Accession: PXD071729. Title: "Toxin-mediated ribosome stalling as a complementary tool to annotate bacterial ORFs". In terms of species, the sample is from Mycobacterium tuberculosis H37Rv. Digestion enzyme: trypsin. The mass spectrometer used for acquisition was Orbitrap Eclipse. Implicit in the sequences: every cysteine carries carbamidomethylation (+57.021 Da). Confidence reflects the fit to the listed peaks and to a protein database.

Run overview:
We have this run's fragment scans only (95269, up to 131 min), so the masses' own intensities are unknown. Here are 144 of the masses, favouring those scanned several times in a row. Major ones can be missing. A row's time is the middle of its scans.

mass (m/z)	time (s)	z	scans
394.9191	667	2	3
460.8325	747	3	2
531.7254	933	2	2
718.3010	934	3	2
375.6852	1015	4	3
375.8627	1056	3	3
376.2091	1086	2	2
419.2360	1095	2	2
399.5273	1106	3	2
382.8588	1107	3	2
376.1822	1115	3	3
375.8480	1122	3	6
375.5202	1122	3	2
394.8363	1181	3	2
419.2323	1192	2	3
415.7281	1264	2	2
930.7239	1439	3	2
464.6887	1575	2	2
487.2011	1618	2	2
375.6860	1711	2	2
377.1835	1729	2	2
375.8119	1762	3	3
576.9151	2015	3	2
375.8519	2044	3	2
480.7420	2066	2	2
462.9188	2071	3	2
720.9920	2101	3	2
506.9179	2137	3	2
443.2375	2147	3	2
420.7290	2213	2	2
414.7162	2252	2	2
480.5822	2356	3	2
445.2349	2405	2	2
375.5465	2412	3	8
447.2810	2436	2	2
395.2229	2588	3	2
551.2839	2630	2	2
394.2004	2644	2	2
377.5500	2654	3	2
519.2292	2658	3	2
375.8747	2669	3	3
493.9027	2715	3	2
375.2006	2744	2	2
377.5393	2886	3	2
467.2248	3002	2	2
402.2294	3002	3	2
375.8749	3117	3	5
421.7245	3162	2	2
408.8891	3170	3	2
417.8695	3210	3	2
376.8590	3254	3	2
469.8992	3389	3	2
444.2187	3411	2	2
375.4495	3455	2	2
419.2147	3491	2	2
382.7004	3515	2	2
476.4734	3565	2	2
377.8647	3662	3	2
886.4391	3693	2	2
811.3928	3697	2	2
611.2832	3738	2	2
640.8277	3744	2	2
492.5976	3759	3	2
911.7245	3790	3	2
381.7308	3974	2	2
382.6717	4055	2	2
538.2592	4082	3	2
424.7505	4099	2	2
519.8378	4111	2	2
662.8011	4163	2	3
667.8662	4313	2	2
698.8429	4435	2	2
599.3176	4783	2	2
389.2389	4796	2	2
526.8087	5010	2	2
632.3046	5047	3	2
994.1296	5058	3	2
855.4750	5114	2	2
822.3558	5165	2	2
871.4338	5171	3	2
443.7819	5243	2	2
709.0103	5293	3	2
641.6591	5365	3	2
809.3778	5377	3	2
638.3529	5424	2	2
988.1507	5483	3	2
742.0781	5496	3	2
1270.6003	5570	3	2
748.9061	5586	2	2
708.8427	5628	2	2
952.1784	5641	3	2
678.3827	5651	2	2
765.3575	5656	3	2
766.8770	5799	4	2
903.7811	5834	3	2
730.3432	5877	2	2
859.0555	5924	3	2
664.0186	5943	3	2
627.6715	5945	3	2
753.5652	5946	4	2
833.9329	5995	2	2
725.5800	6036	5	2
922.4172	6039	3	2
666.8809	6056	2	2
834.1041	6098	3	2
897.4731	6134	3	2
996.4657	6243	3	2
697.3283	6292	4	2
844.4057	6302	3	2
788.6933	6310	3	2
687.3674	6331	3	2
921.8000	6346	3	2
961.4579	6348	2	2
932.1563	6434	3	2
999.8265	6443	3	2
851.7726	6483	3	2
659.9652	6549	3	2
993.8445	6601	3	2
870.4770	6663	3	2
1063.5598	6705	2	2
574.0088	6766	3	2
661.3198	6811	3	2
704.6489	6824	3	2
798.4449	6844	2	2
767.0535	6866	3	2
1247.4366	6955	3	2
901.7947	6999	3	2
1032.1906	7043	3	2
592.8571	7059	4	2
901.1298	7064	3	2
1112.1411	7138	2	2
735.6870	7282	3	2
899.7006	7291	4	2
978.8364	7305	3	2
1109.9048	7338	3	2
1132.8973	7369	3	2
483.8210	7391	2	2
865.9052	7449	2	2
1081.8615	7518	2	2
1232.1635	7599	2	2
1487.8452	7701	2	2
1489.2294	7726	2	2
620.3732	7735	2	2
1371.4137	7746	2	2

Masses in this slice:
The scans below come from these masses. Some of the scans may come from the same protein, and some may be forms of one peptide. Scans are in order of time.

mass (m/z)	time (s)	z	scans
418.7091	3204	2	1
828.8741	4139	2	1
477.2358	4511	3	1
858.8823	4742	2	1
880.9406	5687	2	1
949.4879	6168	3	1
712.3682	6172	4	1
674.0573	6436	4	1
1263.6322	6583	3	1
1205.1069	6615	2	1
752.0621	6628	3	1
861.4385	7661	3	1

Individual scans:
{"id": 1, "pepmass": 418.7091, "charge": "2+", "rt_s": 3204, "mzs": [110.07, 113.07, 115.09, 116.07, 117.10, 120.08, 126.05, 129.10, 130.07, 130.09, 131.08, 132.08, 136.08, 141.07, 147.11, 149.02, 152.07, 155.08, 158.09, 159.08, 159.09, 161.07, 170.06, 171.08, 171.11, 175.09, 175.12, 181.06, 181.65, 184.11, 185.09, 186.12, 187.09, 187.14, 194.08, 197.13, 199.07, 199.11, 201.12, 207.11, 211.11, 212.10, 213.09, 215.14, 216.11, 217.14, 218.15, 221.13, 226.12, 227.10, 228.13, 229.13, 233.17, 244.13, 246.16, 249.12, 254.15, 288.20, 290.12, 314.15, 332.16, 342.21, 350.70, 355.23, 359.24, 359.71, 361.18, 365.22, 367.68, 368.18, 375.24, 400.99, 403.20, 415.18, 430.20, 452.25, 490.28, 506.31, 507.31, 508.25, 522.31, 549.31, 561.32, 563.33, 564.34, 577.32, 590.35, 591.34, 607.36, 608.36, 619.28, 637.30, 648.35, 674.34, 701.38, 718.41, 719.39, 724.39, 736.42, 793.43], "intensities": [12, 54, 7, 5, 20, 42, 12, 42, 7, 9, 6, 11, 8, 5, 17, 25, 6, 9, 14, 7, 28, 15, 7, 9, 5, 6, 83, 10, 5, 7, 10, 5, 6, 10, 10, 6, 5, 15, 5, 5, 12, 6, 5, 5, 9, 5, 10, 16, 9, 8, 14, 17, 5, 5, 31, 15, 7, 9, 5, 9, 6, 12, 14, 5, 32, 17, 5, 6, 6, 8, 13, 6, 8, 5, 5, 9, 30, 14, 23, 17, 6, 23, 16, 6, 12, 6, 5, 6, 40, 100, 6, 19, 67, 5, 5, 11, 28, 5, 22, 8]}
Best hit: GMSAMLAR (confident)
Source protein: Uncharacterized SufE-like protein Rv3284 (Rv3284, P9WGC3)
Peak labels:
y1	175.12
y2	246.16
y3	359.24
y4	490.28
y5	561.32
y6	648.35
y1-NH3	158.09
y2-NH3	229.13
y3-NH3	342.21
a2	161.07
internal MSA	290.12

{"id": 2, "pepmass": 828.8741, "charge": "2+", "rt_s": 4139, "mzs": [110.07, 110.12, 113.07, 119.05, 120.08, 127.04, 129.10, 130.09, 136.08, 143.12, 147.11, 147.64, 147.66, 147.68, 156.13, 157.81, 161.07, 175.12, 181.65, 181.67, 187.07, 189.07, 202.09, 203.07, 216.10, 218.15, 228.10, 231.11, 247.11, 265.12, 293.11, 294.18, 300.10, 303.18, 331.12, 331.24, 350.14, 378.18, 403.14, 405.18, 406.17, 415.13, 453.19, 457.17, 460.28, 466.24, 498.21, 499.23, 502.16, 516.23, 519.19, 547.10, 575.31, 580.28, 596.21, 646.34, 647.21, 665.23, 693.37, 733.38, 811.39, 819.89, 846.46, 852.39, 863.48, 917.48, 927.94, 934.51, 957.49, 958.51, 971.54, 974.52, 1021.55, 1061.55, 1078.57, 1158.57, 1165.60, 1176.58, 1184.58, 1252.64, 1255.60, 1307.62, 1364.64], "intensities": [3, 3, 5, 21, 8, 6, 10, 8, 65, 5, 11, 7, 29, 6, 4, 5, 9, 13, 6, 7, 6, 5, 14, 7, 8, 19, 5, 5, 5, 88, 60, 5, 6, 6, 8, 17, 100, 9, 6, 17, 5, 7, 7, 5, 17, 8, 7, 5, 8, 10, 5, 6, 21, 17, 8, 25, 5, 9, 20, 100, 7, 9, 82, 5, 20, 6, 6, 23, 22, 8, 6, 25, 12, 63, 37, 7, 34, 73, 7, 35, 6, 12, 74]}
Best hit: YEGMDSQLSADELAK (confident)
Source protein: Uncharacterized protein (Rv1894c, O07738)
Peak labels:
y1	147.11
y2	218.15
y3	331.24
y4	460.28
y5	575.31
y6	646.34
y7	733.38
y8	846.46
y9	974.52
y10	1061.55
y11	1176.58
y12	1307.62
y13	1364.64
b2	293.11
b3	350.14
b5	596.21
y1-H2O	129.10
y1-NH3	130.09
y9-NH3	957.49
y11-H2O	1158.57
y11-NH3++	580.28
b6-H2O	665.23
a2	265.12
internal GM-CO	161.07
internal EG	187.07
internal GM	189.07
internal DS	203.07
internal SQ	216.10
internal DSQ	331.12
internal SADE	403.14
imm Y	136.08

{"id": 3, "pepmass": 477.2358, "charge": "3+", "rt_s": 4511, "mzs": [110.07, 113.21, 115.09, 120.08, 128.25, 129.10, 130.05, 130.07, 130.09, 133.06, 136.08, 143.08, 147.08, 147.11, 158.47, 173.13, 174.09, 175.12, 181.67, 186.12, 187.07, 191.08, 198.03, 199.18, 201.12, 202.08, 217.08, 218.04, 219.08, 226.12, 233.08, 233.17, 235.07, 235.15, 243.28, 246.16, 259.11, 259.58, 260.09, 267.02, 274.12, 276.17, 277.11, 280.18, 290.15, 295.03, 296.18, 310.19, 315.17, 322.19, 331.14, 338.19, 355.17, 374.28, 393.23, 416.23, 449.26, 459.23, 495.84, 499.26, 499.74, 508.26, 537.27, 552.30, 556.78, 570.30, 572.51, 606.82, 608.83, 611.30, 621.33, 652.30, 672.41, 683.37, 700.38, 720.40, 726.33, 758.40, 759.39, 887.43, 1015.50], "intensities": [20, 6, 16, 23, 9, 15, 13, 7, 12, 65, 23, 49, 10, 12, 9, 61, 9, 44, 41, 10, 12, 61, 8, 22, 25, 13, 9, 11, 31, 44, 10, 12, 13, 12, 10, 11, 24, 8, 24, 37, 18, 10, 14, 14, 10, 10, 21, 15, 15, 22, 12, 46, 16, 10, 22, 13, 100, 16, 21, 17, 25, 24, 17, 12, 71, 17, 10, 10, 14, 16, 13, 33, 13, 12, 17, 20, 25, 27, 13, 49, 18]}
Best hit: SMVPQEHLDFAR (confident)
Source protein: Uncharacterized protein (Rv1894c, O07738)
Peak labels:
y1	175.12
y2	246.16
y3	393.23
y4	508.26
y5	621.33
y6	758.40
y7	887.43
y8	1015.50
y9++	556.78
b2	219.08
y8-NH3++	499.74
a2	191.08
imm H	110.07
imm F	120.08

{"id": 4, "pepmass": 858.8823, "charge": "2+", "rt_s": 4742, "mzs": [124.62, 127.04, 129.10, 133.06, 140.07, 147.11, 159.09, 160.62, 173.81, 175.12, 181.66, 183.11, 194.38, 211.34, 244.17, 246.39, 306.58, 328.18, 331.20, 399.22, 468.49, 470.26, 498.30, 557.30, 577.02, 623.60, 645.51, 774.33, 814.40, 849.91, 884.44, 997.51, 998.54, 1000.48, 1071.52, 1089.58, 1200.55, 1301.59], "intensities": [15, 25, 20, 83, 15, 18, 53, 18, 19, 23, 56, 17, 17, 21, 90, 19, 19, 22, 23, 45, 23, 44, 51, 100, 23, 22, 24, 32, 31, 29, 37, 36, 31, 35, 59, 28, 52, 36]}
Best hit: NDWTEAWEQPESPK (confident)
Source protein: Uncharacterized protein (Rv1894c, O07738)
Peak labels:
y1	147.11
y2	244.17
y3	331.20
y5	557.30
y7	814.40
y8	1000.48
y9	1071.52
y10	1200.55
y11	1301.59
y1-H2O	129.10
imm W	159.09

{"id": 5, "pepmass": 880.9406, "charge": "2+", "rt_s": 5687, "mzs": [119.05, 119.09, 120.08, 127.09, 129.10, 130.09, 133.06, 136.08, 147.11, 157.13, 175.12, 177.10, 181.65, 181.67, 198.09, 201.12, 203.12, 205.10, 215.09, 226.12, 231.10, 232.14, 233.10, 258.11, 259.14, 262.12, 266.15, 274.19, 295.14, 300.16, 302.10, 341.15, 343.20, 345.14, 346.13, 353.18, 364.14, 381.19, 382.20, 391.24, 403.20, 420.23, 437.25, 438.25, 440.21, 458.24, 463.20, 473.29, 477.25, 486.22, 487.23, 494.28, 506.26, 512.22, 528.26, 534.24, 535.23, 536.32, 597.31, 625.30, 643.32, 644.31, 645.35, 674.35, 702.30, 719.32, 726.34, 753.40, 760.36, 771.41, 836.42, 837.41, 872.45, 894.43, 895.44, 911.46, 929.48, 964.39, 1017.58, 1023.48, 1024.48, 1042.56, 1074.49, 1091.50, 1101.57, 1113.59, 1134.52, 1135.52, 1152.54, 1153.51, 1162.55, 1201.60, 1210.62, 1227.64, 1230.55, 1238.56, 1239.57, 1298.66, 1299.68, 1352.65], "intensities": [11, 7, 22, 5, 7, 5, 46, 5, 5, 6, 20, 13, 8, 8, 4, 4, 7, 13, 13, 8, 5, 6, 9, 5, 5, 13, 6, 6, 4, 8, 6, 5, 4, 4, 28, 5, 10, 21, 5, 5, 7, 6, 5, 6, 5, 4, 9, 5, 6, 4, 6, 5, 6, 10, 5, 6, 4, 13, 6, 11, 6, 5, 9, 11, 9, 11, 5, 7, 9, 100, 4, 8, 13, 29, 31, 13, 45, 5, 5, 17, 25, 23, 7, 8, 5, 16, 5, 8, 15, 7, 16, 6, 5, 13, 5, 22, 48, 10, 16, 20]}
Best hit: MTMVANALGTPPADMIK (confident)
Source protein: Uncharacterized protein (Rv1894c, O07738)
Peak labels:
y1	147.11
y3	391.24
y4	506.26
y6	674.35
y7	771.41
y8	872.45
y9	929.48
y10	1042.56
y11	1113.59
y12	1227.64
y13	1298.66
b2	233.10
b3	364.14
b4	463.20
b5	534.24
b7	719.32
y1-H2O	129.10
y1-NH3	130.09
y7-H2O	753.40
y9-H2O	911.46
y12-NH3	1210.62
b2-H2O	215.09
b3-H2O	346.13
b7-NH3	702.30
b14-H2O	1352.65
a2	205.10
internal PPA	266.15
internal ALGT	343.20
internal GTPP	353.18
internal TMVA	403.20
internal PPADMI	625.30
Looks chimeric with: GFGFLSQEGGEDVYVR/2 at m/z 880.42, with y1 175.12, b3 262.12, y2 274.19, y3 437.25, y4 536.32, y7 837.41, y8 894.43, y9 1023.48, y11 1238.56

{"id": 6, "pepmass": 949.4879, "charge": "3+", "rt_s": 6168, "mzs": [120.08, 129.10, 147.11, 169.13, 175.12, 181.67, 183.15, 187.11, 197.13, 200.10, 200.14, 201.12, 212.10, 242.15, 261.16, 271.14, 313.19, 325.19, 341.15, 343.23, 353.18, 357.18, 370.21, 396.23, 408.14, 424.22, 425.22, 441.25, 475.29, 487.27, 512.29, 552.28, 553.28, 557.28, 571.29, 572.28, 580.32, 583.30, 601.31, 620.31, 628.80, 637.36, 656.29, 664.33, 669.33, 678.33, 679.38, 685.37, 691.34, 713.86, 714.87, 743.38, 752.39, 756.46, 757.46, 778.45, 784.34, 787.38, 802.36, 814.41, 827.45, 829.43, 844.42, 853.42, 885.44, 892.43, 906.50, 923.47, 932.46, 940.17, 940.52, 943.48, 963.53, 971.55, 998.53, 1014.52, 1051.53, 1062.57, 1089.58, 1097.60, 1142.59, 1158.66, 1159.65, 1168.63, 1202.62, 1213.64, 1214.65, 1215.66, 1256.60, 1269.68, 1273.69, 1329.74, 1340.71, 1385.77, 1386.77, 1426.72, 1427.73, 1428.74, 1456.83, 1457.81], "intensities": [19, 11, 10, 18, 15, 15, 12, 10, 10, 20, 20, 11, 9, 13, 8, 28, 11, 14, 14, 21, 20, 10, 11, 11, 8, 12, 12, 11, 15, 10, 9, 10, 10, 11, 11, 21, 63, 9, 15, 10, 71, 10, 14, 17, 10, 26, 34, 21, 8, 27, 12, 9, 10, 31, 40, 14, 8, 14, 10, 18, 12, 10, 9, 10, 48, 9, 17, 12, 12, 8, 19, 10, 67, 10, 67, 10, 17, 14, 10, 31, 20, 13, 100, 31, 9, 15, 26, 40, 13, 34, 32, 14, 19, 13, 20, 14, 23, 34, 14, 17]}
Best hit: ATHKYPNETVDVAFNPVGQVVGQFTK (confident)
Source protein: Uncharacterized protein (Rv1894c, O07738)
Peak labels:
y1	147.11
y6	679.38
y7	778.45
y8	906.50
y9	963.53
y10	1062.57
y11	1159.65
y11++	580.32
y12	1273.69
y12++	637.36
b5	601.31
b10++	571.29
b11	1256.60
b11++	628.80
b12++	678.33
b13	1426.72
b13++	713.86
b14++	787.38
b15++	844.42
y1-H2O	129.10
b5-H2O	583.30
b12-H2O++	669.33
prec-H2O+++	943.48
internal PNE	341.15
internal PNETVD	656.29
imm F	120.08
b13 isotope	1427.73
Looks chimeric with: DLSNEATAVIAEIGENPR/2 at m/z 949.98, with y1 175.12, y5 572.28, b8 802.36, y7 814.41, y8 885.44, y9 998.53, y10 1097.60, y12 1269.68, y13 1340.71

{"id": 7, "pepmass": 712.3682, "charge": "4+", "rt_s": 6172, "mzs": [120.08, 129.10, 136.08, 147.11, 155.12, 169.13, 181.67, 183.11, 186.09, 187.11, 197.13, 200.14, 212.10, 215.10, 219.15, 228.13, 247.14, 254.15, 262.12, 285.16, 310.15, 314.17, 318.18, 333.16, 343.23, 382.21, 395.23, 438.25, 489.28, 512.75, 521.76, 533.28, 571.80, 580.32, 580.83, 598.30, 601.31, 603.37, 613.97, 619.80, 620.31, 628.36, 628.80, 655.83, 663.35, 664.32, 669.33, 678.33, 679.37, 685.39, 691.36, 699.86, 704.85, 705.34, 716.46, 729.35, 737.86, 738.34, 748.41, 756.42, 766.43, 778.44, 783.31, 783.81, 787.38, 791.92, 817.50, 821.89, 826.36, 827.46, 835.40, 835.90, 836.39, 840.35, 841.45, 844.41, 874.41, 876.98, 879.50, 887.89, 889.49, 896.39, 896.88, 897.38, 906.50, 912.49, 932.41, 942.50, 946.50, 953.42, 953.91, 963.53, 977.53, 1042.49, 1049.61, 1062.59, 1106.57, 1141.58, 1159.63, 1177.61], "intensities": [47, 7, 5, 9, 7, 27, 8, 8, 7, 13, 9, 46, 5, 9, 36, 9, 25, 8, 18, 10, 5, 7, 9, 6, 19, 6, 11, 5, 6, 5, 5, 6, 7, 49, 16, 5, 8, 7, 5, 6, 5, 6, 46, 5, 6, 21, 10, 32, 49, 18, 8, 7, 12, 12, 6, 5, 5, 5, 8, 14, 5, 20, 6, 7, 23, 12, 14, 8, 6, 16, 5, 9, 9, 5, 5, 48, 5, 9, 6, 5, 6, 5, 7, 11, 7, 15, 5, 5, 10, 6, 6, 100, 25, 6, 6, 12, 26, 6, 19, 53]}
Same neutral mass as scan 6, in a different charge state and at about the same time. Shared peaks include scan 6's b15++, y1, y6, y7, y8, y9, y10 and y11.
Best hit: ATHKYPNETVDVAFNPVGQVVGQFTK (confident)
Source protein: Uncharacterized protein (Rv1894c, O07738)
Peak labels:
y1	147.11
y3	395.23
y5	580.32
y6	679.37
y7	778.44
y8	906.50
y9	963.53
y10	1062.59
y11	1159.63
b3	310.15
b4	438.25
b5	601.31
b9	1042.49
b9++	521.76
b11++	628.80
b12++	678.33
b14++	787.38
b15++	844.41
y1-H2O	129.10
y9-NH3	946.50
b9-H2O++	512.75
b11-H2O++	619.80
b12-H2O++	669.33
b13-H2O++	704.85
b13-NH3++	705.34
b15-H2O++	835.40
b15-NH3++	835.90
internal PV-CO	169.13
internal GQ	186.09
internal VD-CO	187.11
internal PV	197.13
internal QV-CO	200.14
internal PN	212.10
internal VD	215.10
internal QV	228.13
internal PVG	254.15
internal FN	262.12
internal VGQ	285.16
internal VDV	314.17
internal VAF	318.18
internal AFN	333.16
internal PVGQ	382.21
imm F	120.08
imm Y	136.08

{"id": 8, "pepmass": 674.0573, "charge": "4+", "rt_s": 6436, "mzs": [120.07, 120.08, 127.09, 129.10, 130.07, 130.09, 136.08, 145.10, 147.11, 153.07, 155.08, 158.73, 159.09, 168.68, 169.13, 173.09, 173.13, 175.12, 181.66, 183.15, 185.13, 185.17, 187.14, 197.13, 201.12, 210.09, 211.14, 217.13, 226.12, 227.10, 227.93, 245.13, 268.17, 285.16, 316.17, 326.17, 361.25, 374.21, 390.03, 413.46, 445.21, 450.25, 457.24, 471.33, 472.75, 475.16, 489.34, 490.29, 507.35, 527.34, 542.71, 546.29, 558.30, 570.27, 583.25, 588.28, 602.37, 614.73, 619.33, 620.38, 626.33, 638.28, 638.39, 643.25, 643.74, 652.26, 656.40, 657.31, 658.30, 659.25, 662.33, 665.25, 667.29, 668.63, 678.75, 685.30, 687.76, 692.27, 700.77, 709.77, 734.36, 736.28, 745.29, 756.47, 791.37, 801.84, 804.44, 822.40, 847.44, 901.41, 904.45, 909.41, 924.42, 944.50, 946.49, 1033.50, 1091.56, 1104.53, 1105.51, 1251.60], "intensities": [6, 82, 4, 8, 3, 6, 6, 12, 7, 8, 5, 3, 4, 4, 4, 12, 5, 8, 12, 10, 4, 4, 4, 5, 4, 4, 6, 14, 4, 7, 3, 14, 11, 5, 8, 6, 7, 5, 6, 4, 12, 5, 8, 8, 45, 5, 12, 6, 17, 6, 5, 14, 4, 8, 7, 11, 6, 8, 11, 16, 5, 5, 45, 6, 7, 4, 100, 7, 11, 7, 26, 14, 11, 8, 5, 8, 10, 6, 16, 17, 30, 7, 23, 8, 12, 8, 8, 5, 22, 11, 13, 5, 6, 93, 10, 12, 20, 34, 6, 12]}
Best hit: unidentified

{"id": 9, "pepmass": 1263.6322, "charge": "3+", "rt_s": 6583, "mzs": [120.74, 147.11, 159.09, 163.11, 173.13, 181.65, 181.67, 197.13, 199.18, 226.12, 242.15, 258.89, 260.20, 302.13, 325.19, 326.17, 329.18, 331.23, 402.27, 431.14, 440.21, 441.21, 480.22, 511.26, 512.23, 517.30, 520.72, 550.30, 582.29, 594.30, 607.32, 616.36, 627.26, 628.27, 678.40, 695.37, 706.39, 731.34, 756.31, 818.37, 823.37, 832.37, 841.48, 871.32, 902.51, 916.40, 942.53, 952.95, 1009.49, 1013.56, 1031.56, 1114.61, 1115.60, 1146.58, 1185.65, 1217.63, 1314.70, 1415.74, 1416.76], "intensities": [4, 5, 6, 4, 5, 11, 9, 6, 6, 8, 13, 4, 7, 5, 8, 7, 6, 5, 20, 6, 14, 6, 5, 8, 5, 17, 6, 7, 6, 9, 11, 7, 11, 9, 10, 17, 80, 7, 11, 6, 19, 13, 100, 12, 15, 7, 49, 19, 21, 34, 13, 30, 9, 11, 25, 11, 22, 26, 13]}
Best hit: ILADHGVPVEDADEDSLQLLGWTEATATPQVDAALK (confident)
Source protein: Uncharacterized protein (Rv1894c, O07738)
Peak labels:
y1	147.11
y2	260.20
y3	331.23
y4	402.27
y5	517.30
y6	616.36
y8	841.48
y9	942.53
y10	1013.56
y11	1114.61
y12	1185.65
y13	1314.70
y14	1415.74
b5	550.30
b6	607.32
b7	706.39
b9	902.51
b10	1031.56
b11	1146.58
b12	1217.63
b14++	731.34
b16++	832.37
b18++	952.95
b19++	1009.49
b16-H2O++	823.37
a2	199.18
a7	678.40
internal VP	197.13
internal PQ	226.12
internal LQ	242.15
internal TEA	302.13
internal PQV	325.19
internal PVE	326.17
internal EDAD	431.14
internal PQVD	440.21
internal PQVDAA	582.29
internal PVEDAD	627.26
imm W	159.09

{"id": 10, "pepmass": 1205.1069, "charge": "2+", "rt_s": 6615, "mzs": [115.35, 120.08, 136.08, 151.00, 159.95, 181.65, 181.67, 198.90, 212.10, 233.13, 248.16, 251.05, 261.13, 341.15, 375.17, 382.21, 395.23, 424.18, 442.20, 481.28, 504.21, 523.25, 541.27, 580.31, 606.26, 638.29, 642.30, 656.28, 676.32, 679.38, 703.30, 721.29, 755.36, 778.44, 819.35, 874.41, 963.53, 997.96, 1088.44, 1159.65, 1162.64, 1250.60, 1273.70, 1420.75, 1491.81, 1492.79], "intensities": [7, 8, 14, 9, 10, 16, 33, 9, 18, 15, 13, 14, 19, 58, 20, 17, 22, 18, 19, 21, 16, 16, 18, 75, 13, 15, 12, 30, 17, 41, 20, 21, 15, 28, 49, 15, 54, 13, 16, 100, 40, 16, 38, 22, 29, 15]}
Against scan 6, the neutral mass is about 437.24 Da lighter. Recurring here: that scan's y6, y7, y9, y11 and y12. Moved by the same mass: that scan's b11 to 819.35 (b7 here).
Best hit: YPNETVDVAFNPVGQVVGQFTK (confident)
Source protein: Uncharacterized protein (Rv1894c, O07738)
Peak labels:
y2	248.16
y3	395.23
y5	580.31
y6	679.38
y7	778.44
y9	963.53
y11	1159.65
y12	1273.70
y13	1420.75
y14	1491.81
b2	261.13
b3	375.17
b4	504.21
b7	819.35
a2	233.13
internal PN	212.10
internal PNE	341.15
internal PVGQ	382.21
internal PNET	442.20
internal PVGQV	481.28
imm F	120.08
imm Y	136.08

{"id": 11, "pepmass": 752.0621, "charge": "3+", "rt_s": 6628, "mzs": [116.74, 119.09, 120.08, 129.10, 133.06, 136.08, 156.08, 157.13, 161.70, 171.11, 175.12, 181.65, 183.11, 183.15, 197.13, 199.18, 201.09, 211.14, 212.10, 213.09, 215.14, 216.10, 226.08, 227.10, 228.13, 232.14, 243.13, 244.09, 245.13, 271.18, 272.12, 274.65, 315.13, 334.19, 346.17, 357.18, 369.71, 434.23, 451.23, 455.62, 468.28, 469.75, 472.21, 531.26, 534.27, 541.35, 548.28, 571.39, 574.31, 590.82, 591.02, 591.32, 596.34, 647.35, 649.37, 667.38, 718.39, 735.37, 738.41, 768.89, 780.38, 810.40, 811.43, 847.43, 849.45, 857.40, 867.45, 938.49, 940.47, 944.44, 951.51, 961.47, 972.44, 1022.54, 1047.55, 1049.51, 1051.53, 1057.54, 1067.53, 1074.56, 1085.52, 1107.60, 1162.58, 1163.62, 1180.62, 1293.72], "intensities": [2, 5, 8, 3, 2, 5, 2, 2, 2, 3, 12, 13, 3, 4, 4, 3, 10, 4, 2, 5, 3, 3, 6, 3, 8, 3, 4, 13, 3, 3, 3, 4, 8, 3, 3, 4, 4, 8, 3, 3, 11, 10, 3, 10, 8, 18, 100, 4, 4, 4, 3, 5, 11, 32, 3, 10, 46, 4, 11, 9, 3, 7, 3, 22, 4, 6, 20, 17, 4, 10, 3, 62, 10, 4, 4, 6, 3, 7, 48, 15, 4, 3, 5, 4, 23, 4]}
Best hit: PLTGVQAAEAELINEAVPFER (confident)
Source protein: Enoyl-CoA hydratase EchA2 (Enoyl hydrase) (Unsaturated acyl-CoA hydratase) (Crotonase) (echA2, O07179)
Peak labels:
y1	175.12
y3	451.23
y4	548.28
y4++	274.65
y5	647.35
y6	718.39
y7	847.43
y8	961.47
y9	1074.56
b2	211.14
b5	468.28
b6	596.34
b7	667.38
b8	738.41
b9	867.45
b10	938.49
b11	1067.53
b12	1180.62
y4-NH3	531.26
y8-NH3	944.44
y9-NH3	1057.54
b7-H2O	649.37
b9-H2O	849.45
a2	183.15
internal AV	171.11
internal VP	197.13
internal AE	201.09
internal LT	215.14
internal NE-CO	216.10
internal NE-H2O	226.08
internal VQ	228.13
internal EL	243.13
internal NE	244.09
internal PF	245.13
internal NEA	315.13
internal INE	357.18
imm F	120.08

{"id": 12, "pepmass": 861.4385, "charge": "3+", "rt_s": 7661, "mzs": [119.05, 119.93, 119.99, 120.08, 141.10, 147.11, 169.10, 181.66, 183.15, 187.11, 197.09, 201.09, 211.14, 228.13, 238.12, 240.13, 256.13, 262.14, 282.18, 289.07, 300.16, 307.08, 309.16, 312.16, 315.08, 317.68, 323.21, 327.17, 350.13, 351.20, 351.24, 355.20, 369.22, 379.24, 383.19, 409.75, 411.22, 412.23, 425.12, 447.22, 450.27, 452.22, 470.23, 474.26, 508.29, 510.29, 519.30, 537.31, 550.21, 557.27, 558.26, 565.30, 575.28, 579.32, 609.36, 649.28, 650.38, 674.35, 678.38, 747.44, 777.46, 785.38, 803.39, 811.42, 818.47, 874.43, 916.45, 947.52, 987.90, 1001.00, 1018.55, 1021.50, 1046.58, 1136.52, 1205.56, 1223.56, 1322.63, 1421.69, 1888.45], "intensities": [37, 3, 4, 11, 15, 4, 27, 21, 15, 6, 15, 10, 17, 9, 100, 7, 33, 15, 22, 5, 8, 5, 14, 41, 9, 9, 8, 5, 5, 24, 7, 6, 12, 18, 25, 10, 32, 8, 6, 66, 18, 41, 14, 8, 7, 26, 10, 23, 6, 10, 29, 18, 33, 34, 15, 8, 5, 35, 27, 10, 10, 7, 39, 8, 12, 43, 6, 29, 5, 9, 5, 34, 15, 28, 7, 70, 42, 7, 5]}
Best hit: [Acetyl]-TAPASLPAPLAEVVSDFAEVQGQDK (confident)
Source protein: Uncharacterized SufE-like protein Rv3284 (Rv3284, P9WGC3)
Peak labels:
y1	147.11
y2	262.14
y4	447.22
y5	575.28
y6	674.35
y7	803.39
y8	874.43
y9	1021.50
y10	1136.52
y11	1223.56
y12	1322.63
y13	1421.69
y17++	916.45
b3	312.16
b4	383.19
b5	470.23
y5-H2O	557.27
y5-NH3	558.26
y7-H2O	785.38
y11-H2O	1205.56
b2-H2O	197.09
b5-H2O	452.22
b6-H2O	565.30
a2	187.11
a4	355.20
internal AP-CO	141.10
internal AP	169.10
internal LP-CO	183.15
internal AE	201.09
internal LP	211.14
internal VQ	228.13
internal PAS-H2O	238.12
internal APA	240.13
internal PAS	256.13
internal LPA	282.18
internal AEV	300.16
internal APAS	327.17
internal SDF	350.13
internal PASL	369.22
internal LPAP	379.24
internal PLAE	411.22
internal PAPLA	450.27
internal PLAEV	510.29
internal PASLPA	537.31
internal PAPLAE	579.32
internal PLAEVV	609.36
imm F	120.08

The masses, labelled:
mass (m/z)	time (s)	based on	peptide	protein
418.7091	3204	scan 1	GMSAMLAR	Rv3284
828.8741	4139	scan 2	YEGMDSQLSADELAK	Uncharacterized protein (O07738)
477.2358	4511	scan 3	SMVPQEHLDFAR	Uncharacterized protein (O07738)
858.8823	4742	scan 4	NDWTEAWEQPESPK	Uncharacterized protein (O07738)
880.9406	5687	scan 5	MTMVANALGTPPADMIK	Uncharacterized protein (O07738)
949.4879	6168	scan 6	ATHKYPNETVDVAFNPVGQVVGQFTK	Uncharacterized protein (O07738)
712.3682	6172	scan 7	ATHKYPNETVDVAFNPVGQVVGQFTK	Uncharacterized protein (O07738)
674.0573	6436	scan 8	unassigned	-
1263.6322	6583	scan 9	ILADHGVPVEDADEDSLQLLGWTEATATPQVDAALK	Uncharacterized protein (O07738)
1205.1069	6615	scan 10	YPNETVDVAFNPVGQVVGQFTK	Uncharacterized protein (O07738)
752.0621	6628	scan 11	PLTGVQAAEAELINEAVPFER	echA2
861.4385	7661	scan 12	[Acetyl]-TAPASLPAPLAEVVSDFAEVQGQDK	Rv3284

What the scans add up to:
- Scans 1 and 12: 2 peptides of Uncharacterized SufE-like protein Rv3284 (Rv3284, P9WGC3). These scans cover residues 2-26 and 127-134 of its 143 residues.
- Scans 2, 3, 4, 5, 6, 7, 9 and 10: 7 peptides of Uncharacterized protein (Rv1894c, O07738). These scans cover residues 73-87, 91-102, 104-139, 143-159, 290-303 and 320-345 of its 376 residues.